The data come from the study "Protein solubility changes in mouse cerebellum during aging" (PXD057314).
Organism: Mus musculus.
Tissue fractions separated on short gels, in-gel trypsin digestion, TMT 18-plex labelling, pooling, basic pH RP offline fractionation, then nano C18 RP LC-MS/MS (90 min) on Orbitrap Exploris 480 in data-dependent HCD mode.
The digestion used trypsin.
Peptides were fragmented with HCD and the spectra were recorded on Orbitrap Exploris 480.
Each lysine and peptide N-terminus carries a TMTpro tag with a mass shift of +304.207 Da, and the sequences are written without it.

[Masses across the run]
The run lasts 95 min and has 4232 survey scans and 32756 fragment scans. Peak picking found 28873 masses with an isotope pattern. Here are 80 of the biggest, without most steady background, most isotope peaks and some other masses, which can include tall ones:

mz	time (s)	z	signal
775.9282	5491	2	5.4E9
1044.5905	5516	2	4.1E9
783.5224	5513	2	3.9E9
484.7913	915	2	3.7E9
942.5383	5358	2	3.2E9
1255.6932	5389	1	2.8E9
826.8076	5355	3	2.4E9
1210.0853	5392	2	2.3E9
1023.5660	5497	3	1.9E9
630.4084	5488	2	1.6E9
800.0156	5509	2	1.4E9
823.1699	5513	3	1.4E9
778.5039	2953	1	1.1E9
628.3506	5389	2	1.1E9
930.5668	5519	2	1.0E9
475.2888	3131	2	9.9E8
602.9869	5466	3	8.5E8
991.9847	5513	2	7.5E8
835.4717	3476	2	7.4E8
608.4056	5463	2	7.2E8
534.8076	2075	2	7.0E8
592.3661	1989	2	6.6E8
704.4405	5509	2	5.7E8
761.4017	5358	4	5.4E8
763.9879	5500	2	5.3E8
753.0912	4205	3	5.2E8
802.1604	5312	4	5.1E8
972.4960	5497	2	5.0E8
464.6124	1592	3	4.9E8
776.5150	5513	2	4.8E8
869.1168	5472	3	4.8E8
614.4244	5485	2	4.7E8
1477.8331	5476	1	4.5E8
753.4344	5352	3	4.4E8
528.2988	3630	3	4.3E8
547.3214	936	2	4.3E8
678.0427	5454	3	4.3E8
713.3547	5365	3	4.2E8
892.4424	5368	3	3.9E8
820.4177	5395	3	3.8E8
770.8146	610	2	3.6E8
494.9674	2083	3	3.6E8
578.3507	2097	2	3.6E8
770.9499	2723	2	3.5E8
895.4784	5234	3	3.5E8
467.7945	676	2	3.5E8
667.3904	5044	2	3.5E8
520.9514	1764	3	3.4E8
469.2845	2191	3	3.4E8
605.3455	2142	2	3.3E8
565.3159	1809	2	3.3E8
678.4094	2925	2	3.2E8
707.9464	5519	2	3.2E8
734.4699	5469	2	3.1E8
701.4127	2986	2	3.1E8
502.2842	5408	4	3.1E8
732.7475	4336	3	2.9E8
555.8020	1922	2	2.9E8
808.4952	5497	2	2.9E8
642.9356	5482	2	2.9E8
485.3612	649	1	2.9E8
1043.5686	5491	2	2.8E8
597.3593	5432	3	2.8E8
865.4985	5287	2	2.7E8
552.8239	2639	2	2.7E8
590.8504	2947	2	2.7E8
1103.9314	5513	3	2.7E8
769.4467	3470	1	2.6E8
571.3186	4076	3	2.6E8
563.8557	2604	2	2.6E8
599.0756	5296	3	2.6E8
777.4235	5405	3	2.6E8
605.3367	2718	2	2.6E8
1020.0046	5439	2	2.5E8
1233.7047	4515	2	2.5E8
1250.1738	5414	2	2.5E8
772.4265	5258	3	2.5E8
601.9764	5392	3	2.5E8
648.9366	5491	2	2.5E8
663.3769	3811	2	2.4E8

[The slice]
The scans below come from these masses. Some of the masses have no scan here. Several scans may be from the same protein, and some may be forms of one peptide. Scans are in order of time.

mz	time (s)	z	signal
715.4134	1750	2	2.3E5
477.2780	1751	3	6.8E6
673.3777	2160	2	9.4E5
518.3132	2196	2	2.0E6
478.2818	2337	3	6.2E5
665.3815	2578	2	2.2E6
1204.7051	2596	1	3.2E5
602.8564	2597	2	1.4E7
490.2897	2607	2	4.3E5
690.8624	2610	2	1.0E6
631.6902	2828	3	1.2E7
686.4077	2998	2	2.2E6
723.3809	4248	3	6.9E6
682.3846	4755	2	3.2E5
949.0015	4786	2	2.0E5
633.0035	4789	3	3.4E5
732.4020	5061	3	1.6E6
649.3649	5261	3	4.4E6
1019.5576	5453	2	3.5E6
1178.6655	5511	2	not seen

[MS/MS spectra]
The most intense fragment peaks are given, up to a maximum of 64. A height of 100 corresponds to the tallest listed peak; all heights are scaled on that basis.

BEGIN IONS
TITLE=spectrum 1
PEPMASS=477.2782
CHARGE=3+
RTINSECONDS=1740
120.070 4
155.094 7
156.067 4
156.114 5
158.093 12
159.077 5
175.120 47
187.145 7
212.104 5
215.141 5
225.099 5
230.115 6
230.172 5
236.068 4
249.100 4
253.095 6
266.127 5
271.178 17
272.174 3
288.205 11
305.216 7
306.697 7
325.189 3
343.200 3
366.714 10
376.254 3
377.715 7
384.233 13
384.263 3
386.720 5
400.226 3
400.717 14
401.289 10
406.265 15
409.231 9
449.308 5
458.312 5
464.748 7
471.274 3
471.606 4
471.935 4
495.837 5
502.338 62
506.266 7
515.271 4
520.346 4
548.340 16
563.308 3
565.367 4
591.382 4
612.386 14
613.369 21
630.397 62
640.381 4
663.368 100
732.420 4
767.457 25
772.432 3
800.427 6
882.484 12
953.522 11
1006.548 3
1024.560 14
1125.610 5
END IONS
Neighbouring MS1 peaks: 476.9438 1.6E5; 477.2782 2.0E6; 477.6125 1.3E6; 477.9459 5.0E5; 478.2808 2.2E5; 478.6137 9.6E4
Peak identities: 175.120 y1, 288.205 y2, 401.289 y3, 502.338 y4, 630.397 y5, 767.457 y6, 384.233 y6²⁺, 882.484 y7, 953.522 y8, 1024.560 y9, 406.265 b1, 548.340 b3, 663.368 b4, 800.427 b5, 400.717 b5²⁺, 464.748 b6²⁺, 515.271 b7²⁺, 158.093 y1-NH3, 271.178 y2-NH3, 384.263 y3-NH3, 612.386 y5-H2O, 613.369 y5-NH3, 306.697 y5-H2O²⁺, 1006.548 y9-H2O, 506.266 b7-H2O²⁺, 449.308 a2, 520.346 a3, 772.432 a5, 471.274 p-H2O³⁺, 471.606 p-NH3³⁺, 187.145 internal TI-CO, 212.104 internal QT-H2O, 215.141 internal TI, 225.099 internal DH-CO, 230.115 internal QT, 253.095 internal DH, 266.127 internal HQ, 325.189 internal QTI-H2O, 343.200 internal QTI, 305.216 tag ion
Ranking:
1. TAADHQTILR (confidence 0.99)

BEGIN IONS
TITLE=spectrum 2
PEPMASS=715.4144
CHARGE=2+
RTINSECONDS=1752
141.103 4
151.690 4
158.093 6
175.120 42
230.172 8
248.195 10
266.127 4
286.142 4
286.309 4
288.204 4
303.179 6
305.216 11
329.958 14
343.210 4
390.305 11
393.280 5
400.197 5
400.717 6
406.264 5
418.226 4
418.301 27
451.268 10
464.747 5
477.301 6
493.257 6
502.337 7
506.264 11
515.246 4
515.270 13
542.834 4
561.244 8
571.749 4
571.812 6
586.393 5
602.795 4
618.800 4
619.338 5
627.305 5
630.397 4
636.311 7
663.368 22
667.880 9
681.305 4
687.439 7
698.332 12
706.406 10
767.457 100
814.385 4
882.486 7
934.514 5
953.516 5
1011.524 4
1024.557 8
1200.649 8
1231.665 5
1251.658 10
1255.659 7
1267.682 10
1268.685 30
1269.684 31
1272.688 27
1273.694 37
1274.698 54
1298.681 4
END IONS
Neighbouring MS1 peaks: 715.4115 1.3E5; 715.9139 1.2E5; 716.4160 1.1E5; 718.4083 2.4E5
The same neutral mass as scan 1, in a different charge state and at about the same time. Shared peaks include scan 1's y1, y2, y4, y5, y6, y7, y8 and y9.
Peak identities: 175.120 y1, 288.204 y2, 502.337 y4, 630.397 y5, 767.457 y6, 882.486 y7, 953.516 y8, 1024.557 y9, 406.264 b1, 477.301 b2, 663.368 b4, 400.717 b5²⁺, 464.747 b6²⁺, 515.270 b7²⁺, 571.812 b8²⁺, 158.093 y1-NH3, 1011.524 b7-H2O, 506.264 b7-H2O²⁺, 706.406 p-H2O²⁺, 305.216 tag ion
Ranking:
1. TAADHQTILR (confidence 0.99)

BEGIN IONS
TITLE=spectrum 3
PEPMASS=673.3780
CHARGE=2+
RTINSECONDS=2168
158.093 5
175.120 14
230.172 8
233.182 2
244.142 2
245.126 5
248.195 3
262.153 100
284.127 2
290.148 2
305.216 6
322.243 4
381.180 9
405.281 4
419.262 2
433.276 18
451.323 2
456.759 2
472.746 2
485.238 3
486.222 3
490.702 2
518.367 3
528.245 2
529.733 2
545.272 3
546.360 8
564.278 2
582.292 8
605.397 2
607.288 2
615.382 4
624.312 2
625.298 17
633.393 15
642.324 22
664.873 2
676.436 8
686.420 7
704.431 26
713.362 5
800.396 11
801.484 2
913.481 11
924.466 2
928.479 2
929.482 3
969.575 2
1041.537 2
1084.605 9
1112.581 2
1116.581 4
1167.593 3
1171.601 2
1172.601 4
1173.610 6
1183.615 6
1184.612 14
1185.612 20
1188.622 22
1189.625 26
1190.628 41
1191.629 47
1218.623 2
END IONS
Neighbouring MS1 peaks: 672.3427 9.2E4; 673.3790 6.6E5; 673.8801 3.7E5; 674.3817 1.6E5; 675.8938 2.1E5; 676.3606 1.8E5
Peak identities: 175.120 y1, 262.153 y2, 545.272 y5, 642.324 y6, 713.362 y7, 800.396 y8, 913.481 y9, 433.276 b1, 546.360 b2, 633.393 b3, 704.431 b4, 801.484 b5, 969.575 b7, 1084.605 b8, 158.093 y1-NH3, 244.142 y2-H2O, 245.126 y2-NH3, 528.245 y5-NH3, 624.312 y6-H2O, 625.298 y6-NH3, 615.382 b3-H2O, 686.420 b4-H2O, 405.281 a1, 518.367 a2, 605.397 a3, 676.436 a4, 284.127 internal PAD, 381.180 internal PPAD, 305.216 tag ion
Ranking:
1. QLSAPPADSR (confidence 0.99)

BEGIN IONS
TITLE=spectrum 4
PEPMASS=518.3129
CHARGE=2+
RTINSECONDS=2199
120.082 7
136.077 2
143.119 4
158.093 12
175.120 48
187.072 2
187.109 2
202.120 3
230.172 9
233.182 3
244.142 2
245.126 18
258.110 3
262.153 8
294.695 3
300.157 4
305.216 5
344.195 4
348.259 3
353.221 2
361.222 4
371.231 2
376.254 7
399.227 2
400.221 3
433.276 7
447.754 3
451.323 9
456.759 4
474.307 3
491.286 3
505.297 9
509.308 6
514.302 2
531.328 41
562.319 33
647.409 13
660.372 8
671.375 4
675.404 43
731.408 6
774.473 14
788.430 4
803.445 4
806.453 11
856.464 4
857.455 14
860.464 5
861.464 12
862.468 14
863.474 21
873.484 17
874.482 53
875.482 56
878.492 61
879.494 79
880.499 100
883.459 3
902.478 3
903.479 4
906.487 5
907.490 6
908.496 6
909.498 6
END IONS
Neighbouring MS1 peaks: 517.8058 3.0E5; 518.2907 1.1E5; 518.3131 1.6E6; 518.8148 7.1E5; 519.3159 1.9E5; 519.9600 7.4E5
Peak identities: 175.120 y1, 262.153 y2, 361.222 y3, 474.307 y4, 531.328 y5, 660.372 y6, 376.254 b1, 505.297 b2, 562.319 b3, 675.404 b4, 774.473 b5, 158.093 y1-NH3, 244.142 y2-H2O, 245.126 y2-NH3, 344.195 y3-NH3, 514.302 y5-NH3, 348.259 a1, 647.409 a4, 509.308 p-H2O²⁺, 300.157 internal EGL, 399.227 internal EGLV, 305.216 tag ion
Ranking:
1. AEGLVSR (confidence 0.99)

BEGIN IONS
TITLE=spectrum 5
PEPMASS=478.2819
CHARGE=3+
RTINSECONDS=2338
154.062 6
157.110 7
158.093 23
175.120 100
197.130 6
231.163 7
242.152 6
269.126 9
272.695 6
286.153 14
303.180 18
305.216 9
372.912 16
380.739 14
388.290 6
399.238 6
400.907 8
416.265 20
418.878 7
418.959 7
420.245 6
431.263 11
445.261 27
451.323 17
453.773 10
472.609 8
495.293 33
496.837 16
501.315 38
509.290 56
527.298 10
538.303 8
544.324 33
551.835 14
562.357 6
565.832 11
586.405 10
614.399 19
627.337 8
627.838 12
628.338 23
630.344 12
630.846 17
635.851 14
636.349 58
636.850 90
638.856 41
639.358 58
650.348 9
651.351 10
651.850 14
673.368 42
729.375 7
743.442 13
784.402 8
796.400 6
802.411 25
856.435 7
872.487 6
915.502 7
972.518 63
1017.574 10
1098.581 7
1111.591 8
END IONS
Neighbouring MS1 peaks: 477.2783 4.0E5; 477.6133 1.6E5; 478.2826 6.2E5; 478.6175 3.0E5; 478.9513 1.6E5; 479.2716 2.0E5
Peak identities: 175.120 y1, 303.180 y2, 416.265 y3, 544.324 y4, 673.368 y5, 802.411 y6, 915.502 y7, 972.518 y8, 231.163 b1²⁺, 380.739 b4²⁺, 445.261 b5²⁺, 1017.574 b6, 509.290 b6²⁺, 565.832 b7²⁺, 157.110 y1-H2O, 158.093 y1-NH3, 286.153 y2-NH3, 399.238 y3-NH3, 527.298 y4-NH3, 784.402 y6-H2O, 501.315 b2-NH3, 614.399 b3-NH3, 743.442 b4-NH3, 872.487 b5-NH3, 472.609 p-NH3³⁺, 242.152 internal QL, 305.216 tag ion
Ranking:
1. RGLEEQLQR (confidence 0.99)

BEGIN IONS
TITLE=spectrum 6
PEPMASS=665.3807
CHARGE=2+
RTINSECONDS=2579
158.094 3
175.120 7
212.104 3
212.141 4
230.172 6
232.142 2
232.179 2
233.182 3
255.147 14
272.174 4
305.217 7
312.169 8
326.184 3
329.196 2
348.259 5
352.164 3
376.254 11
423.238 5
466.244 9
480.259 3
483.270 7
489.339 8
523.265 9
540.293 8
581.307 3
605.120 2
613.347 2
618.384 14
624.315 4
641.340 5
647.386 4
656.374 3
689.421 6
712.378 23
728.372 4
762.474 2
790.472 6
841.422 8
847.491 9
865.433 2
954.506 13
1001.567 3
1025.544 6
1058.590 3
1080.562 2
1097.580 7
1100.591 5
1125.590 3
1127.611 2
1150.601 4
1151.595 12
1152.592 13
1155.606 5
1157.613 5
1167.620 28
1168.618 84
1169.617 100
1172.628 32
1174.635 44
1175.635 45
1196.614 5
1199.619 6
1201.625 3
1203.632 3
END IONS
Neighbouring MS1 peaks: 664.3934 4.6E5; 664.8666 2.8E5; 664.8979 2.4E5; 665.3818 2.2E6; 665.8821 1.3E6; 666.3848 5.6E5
Peak identities: 175.120 y1, 272.174 y2, 329.196 y3, 483.270 y5, 540.293 y6, 641.340 y7, 712.378 y8, 841.422 y9, 954.506 y10, 376.254 b1, 489.339 b2, 618.384 b3, 689.421 b4, 790.472 b5, 847.491 b6, 1001.567 b8, 1058.590 b9, 158.094 y1-NH3, 255.147 y2-NH3, 312.169 y3-NH3, 466.244 y5-NH3, 523.265 y6-NH3, 624.315 y7-NH3, 348.259 a1, 762.474 a5, 656.374 p-H2O²⁺, 212.104 internal GPG, 305.217 tag ion
Ranking:
1. ALEATGPGGPR (confidence 0.99)

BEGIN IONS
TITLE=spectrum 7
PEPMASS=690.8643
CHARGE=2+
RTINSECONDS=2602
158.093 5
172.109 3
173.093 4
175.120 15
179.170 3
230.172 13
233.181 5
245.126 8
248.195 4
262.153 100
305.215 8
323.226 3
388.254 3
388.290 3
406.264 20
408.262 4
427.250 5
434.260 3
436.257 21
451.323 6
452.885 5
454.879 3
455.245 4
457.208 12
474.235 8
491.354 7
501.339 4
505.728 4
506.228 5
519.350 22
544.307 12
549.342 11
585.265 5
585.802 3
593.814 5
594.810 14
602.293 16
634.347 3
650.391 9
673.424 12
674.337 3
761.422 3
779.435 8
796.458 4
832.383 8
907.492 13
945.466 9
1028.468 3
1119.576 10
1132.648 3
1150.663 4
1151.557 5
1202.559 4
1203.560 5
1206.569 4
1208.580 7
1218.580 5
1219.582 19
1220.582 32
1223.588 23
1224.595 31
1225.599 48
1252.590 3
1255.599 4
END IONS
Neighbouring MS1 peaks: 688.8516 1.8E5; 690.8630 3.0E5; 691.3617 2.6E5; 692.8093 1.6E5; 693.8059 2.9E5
Peak identities: 175.120 y1, 262.153 y2, 474.235 y4, 602.293 y5, 832.383 y7, 945.466 y8, 436.257 b1, 549.342 b2, 650.391 b3, 779.435 b4, 907.492 b5, 1119.576 b7, 158.093 y1-NH3, 245.126 y2-NH3, 457.208 y4-NH3, 585.265 y5-NH3, 761.422 b4-H2O, 408.262 a1, 305.215 tag ion
Ranking:
1. MITEQPDSR (confidence 0.99)

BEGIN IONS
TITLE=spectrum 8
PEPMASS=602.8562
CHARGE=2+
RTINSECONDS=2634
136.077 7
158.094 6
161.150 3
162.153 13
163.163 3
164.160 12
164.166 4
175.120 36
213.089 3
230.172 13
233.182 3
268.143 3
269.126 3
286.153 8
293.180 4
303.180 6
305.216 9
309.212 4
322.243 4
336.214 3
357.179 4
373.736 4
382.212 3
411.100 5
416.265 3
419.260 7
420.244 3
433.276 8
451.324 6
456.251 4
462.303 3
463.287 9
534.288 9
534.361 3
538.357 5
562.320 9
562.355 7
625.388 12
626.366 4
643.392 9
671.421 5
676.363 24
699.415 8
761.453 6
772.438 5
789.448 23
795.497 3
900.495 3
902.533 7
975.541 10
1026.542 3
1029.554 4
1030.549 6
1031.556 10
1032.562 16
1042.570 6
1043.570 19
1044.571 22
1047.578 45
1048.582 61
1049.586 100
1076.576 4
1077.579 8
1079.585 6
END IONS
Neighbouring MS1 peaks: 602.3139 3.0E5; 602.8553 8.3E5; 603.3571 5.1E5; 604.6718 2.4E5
Peak identities: 175.120 y1, 303.180 y2, 416.265 y3, 643.392 y5, 772.438 y6, 433.276 b1, 562.320 b2, 676.363 b3, 789.448 b4, 902.533 b5, 158.094 y1-NH3, 286.153 y2-NH3, 626.366 y5-NH3, 761.453 a4, 357.179 internal ENL, 305.216 tag ion
Ranking:
1. QENLLQR (confidence 0.99)

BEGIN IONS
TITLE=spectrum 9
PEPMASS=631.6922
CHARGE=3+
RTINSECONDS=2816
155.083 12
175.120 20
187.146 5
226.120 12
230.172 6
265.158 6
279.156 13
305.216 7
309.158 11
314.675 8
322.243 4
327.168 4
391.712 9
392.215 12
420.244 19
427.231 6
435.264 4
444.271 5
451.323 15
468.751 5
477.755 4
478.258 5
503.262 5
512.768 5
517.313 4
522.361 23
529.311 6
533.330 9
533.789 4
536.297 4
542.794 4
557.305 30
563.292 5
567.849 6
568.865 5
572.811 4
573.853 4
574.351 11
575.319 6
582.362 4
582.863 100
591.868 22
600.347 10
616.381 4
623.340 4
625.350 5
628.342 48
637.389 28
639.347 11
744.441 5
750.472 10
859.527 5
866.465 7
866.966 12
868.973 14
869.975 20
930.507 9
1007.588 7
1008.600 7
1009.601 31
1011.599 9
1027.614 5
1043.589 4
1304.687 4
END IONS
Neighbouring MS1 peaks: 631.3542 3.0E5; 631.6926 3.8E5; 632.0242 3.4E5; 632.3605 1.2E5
Peak identities: 175.120 y1, 517.313 y4, 616.381 y5, 744.441 y6, 930.507 y8, 1043.589 y9, 1304.687 y12, 478.258 y13³⁺, 575.319 b8²⁺, 639.347 b9²⁺, 557.305 y10-NH3²⁺, 305.216 tag ion
Ranking:
1. RQSSSLGEQVQTLR (confidence 0.90)
2. DHAPGATSTLDAK picked at isotope +1 (confidence 0.05)

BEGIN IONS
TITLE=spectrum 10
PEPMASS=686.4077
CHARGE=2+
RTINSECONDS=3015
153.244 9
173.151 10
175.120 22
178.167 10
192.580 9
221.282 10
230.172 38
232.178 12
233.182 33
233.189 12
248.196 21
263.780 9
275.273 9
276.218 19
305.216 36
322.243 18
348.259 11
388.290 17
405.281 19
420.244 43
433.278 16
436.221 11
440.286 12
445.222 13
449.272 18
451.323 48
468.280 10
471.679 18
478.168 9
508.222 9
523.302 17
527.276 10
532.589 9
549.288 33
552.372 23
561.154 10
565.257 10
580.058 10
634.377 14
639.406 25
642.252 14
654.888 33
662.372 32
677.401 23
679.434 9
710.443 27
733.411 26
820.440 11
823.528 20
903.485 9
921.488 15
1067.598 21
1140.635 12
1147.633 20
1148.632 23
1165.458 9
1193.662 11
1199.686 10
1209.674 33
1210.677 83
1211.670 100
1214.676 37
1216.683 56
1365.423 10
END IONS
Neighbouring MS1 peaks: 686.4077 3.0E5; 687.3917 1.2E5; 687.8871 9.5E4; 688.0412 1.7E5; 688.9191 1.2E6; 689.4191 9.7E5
Peak identities: 451.323 y1, 552.372 y2, 639.406 y3, 710.443 y4, 823.528 y5, 420.244 b1, 549.288 b2, 662.372 b3, 733.411 b4, 820.440 b5, 921.488 b6, 468.280 y6-NH3²⁺, 903.485 b6-H2O, 634.377 a3, 677.401 p-H2O²⁺, 305.216 tag ion
Ranking:
1. DELASTK (confidence 0.99)

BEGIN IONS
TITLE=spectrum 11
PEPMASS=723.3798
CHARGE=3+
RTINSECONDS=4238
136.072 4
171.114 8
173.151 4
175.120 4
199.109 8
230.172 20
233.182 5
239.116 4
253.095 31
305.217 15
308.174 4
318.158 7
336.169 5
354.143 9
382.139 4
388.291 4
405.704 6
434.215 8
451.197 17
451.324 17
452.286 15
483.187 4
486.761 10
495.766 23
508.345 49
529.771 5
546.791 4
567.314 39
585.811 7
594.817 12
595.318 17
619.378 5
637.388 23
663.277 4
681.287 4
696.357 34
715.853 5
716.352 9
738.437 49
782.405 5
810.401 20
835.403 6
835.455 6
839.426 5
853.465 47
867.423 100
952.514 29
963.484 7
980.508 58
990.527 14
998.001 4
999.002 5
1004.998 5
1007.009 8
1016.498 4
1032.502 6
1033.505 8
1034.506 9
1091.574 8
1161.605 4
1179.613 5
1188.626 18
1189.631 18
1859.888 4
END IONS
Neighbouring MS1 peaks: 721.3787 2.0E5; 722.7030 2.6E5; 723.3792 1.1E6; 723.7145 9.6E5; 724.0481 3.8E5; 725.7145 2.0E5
Peak identities: 451.324 y1, 508.345 y2, 637.388 y3, 738.437 y4, 853.465 y5, 990.527 y6, 495.766 y6²⁺, 1091.574 y7, 1188.626 y8, 594.817 y8²⁺, 452.286 b1, 567.314 b2, 696.357 b3, 810.401 b4, 867.423 b5, 980.508 b6, 715.853 b10²⁺, 619.378 y3-H2O, 835.455 y5-H2O, 486.761 y6-H2O²⁺, 585.811 y8-H2O²⁺, 963.484 b6-NH3, 782.405 a4, 839.426 a5, 952.514 a6, 171.114 internal GL, 199.109 internal PT, 239.116 internal TH, 253.095 internal HD, 318.158 internal PTH-H2O, 336.169 internal PTH, 354.143 internal THD, 451.197 internal PTHD, 483.187 internal HDTE, 681.287 internal PTHDTE, 305.217 tag ion, 595.318 y8²⁺ M+1, 1189.631 y8 M+1
Ranking:
1. FDENGLPTHDTEGK (confidence 0.99)

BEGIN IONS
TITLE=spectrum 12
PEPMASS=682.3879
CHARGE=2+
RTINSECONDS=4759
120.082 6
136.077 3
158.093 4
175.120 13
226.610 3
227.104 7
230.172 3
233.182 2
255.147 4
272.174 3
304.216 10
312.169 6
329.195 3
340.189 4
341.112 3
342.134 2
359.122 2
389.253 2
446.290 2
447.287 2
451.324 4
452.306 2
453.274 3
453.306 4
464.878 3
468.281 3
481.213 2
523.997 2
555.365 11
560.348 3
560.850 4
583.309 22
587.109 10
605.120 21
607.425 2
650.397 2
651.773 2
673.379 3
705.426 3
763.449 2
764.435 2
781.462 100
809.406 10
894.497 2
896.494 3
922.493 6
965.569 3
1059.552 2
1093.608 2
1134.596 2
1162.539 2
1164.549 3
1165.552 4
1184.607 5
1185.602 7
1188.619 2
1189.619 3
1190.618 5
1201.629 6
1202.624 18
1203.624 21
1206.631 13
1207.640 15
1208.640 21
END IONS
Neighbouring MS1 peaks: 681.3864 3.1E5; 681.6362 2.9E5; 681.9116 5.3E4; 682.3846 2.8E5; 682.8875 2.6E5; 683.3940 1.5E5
Peak identities: 175.120 y1, 272.174 y2, 329.195 y3, 555.365 y5, 781.462 y7, 896.494 y8, 468.281 b1, 583.309 b2, 809.406 b4, 922.493 b5, 158.093 y1-NH3, 255.147 y2-NH3, 312.169 y3-NH3, 763.449 y7-H2O, 764.435 y7-NH3, 894.497 a5, 673.379 p-H2O²⁺, 227.104 internal PE, 340.189 internal PEI, 342.134 internal DPE, 453.274 internal PEII, 136.077 Y immonium
Ranking:
1. YDPEIIGPR (confidence 0.99)

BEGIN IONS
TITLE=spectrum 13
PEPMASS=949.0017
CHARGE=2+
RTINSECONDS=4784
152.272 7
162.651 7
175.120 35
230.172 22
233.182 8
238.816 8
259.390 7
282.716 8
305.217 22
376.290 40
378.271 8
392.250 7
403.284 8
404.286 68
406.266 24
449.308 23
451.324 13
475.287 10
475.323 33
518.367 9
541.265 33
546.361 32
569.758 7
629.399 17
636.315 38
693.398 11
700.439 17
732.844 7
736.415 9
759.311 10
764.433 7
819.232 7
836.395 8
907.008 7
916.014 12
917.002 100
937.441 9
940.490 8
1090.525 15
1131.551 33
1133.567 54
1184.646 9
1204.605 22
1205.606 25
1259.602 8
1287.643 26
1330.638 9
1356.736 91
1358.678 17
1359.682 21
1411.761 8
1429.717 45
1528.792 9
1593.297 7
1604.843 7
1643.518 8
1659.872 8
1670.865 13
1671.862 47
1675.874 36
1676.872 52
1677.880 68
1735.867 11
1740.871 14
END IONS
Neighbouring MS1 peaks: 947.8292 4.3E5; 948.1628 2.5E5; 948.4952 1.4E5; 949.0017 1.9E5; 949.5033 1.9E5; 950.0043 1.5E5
Peak identities: 175.120 y1, 636.315 y5, 836.395 y7, 937.441 y8, 1133.567 y10, 1204.605 y11, 404.286 b1, 475.323 b2, 546.361 b3, 693.398 b4, 764.433 b5, 1287.643 y12-CH4SO, 1358.678 y13-CH4SO, 1429.717 y14-CH4SO, 629.399 b4-CH4SO, 700.439 b5-CH4SO, 376.290 a1, 518.367 a3, 917.002 p-CH4SO²⁺, 940.490 p-NH3²⁺, 305.217 tag ion, 1205.606 y11 M+1, 1359.682 y13-CH4SO M+1
Ranking:
1. VAAM(ox)APVTAEGFQER (confidence 0.99)

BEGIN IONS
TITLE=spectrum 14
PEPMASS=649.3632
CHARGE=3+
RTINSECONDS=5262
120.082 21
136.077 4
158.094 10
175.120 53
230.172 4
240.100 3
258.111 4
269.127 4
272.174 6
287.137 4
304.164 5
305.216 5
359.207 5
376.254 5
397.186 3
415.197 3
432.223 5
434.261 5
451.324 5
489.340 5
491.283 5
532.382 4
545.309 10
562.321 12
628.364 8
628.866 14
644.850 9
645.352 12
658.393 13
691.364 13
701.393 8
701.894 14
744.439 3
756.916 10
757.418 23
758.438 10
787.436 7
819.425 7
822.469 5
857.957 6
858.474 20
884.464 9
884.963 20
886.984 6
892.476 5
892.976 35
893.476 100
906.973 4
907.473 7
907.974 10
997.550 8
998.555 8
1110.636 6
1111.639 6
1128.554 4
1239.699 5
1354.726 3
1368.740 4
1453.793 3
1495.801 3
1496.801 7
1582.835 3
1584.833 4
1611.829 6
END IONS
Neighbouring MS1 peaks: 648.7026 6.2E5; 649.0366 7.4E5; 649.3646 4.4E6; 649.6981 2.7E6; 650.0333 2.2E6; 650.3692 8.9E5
Peak identities: 175.120 y1, 304.164 y2, 432.223 y3, 545.309 y4, 658.393 y5, 787.436 y6, 858.474 y7, 628.364 y10²⁺, 756.916 y13²⁺, 434.261 b1, 491.283 b2, 562.321 b3, 691.364 b4, 819.425 b5, 644.850 b9²⁺, 701.393 b10²⁺, 158.094 y1-NH3, 287.137 y2-NH3, 415.197 y3-NH3, 997.550 y8-NH3, 1110.636 y9-NH3, 1495.801 y13-NH3, 240.100 internal GAE-H2O, 258.111 internal GAE, 305.216 tag ion, 645.352 b9²⁺ M+1, 998.555 y8-NH3 M+1, 1111.639 y9-NH3 M+1
Ranking:
1. EGAEQLRAELLQER (confidence 0.99)

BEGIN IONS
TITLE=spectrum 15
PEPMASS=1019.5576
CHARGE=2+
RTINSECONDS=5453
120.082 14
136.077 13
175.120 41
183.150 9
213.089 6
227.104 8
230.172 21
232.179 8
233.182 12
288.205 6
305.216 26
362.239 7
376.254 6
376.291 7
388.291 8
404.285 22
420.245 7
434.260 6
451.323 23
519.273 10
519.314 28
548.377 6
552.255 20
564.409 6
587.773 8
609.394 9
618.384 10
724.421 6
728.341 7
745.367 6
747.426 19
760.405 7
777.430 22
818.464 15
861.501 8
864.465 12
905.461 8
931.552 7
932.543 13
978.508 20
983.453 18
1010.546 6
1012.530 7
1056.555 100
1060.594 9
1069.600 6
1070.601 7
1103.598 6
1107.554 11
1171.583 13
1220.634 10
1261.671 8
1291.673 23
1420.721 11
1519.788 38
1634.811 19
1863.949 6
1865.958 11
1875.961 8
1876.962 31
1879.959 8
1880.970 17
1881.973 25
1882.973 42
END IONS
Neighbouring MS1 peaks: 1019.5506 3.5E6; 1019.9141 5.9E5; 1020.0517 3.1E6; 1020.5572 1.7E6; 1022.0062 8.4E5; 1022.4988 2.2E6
Peak identities: 175.120 y1, 288.205 y2, 777.430 y7, 864.465 y8, 978.508 y9, 1107.554 y10, 1220.634 y11, 1291.673 y12, 1420.721 y13, 1519.788 y14, 1634.811 y15, 404.285 b1, 519.314 b2, 618.384 b3, 747.426 b4, 818.464 b5, 931.552 b6, 1060.594 b7, 1261.671 b9, 376.291 a1, 1010.546 p-H2O²⁺, 136.077 Y immonium, 305.216 tag ion
Ranking:
1. VDVEALENSPGATYIR (confidence 0.90)
Probably co-isolated: GPMYDDPTLPEGWTR (2+), giving 519.273 y4, 745.367 y6, 983.453 b6, 1056.555 y9, 1171.583 y10

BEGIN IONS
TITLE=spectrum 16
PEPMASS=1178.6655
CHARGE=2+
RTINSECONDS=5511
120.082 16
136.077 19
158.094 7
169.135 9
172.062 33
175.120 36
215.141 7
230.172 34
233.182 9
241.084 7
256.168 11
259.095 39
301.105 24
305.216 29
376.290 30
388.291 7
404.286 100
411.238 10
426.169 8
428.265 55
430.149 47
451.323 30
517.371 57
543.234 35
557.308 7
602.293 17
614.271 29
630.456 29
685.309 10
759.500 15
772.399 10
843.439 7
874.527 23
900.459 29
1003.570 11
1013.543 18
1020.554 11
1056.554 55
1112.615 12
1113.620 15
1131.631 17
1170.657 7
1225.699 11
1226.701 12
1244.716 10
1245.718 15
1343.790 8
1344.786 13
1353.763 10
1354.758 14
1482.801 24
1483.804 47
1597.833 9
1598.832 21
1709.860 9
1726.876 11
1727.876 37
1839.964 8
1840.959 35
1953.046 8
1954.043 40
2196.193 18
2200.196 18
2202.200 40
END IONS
Peak identities: 175.120 y1, 428.265 y4, 557.308 y5, 772.399 y7, 843.439 y8, 900.459 y9, 1013.543 y10, 1112.615 y11, 1225.699 y12, 1353.763 y13, 1482.801 y14, 1597.833 y15, 1726.876 y16, 1839.964 y17, 1953.046 y18, 404.286 b1, 517.371 b2, 630.456 b3, 759.500 b4, 874.527 b5, 1003.570 b6, 1131.631 b7, 1244.716 b8, 1343.790 b9, 158.094 y1-NH3, 411.238 y4-NH3, 1709.860 y16-NH3, 1113.620 b7-H2O, 1226.701 b8-H2O, 376.290 a1, 305.216 tag ion, 1245.718 b8 M+1, 1354.758 y13 M+1
Ranking:
1. VIIEDEQLVLGASQEPVGR (confidence 0.99)

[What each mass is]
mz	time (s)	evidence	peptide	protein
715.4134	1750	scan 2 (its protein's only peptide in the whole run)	TAADHQTILR	Kcnt1 (rests on one peptide)
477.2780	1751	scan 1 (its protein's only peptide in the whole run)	TAADHQTILR	Kcnt1 (rests on one peptide)
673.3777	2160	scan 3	QLSAPPADSR	Cars1
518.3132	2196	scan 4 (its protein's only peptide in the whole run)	AEGLVSR	Asphd1 (rests on one peptide)
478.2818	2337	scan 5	RGLEEQLQR	Crocc
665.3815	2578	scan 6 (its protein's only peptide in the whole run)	ALEATGPGGPR	Cep131 (rests on one peptide)
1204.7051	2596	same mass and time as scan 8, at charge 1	QENLLQR	Golga4
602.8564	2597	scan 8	QENLLQR	Golga4
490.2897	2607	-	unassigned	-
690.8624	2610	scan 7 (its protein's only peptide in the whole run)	MITEQPDSR	Tial1 (rests on one peptide)
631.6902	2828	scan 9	RQSSSLGEQVQTLR	Crocc
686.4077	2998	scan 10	DELASTK	Bcap31
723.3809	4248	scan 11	FDENGLPTHDTEGK	Cars1
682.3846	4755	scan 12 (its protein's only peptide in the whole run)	YDPEIIGPR	Atp7a (rests on one peptide)
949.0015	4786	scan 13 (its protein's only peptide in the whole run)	VAAM(ox)APVTAEGFQER	Znf622 (rests on one peptide)
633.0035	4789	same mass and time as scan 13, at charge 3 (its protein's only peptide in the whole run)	VAAM(ox)APVTAEGFQER	Znf622 (rests on one peptide)
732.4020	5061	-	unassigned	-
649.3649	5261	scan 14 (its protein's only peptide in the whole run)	EGAEQLRAELLQER	N4bp3 (rests on one peptide)
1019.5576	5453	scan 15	VDVEALENSPGATYIR	Srp72
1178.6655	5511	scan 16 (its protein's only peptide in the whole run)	VIIEDEQLVLGASQEPVGR	Twf2 (rests on one peptide)

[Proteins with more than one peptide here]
- Scans 3 and 11: 2 peptides of Cysteine--tRNA ligase, cytoplasmic (Cars1, Q9ER72). These scans cover residues 53-62 and 784-797 of its 831 residues.
- Scans 5 and 9: 2 peptides of Rootletin (Crocc, Q8CJ40). These scans cover residues 565-573 and 1775-1788 of its 2009 residues.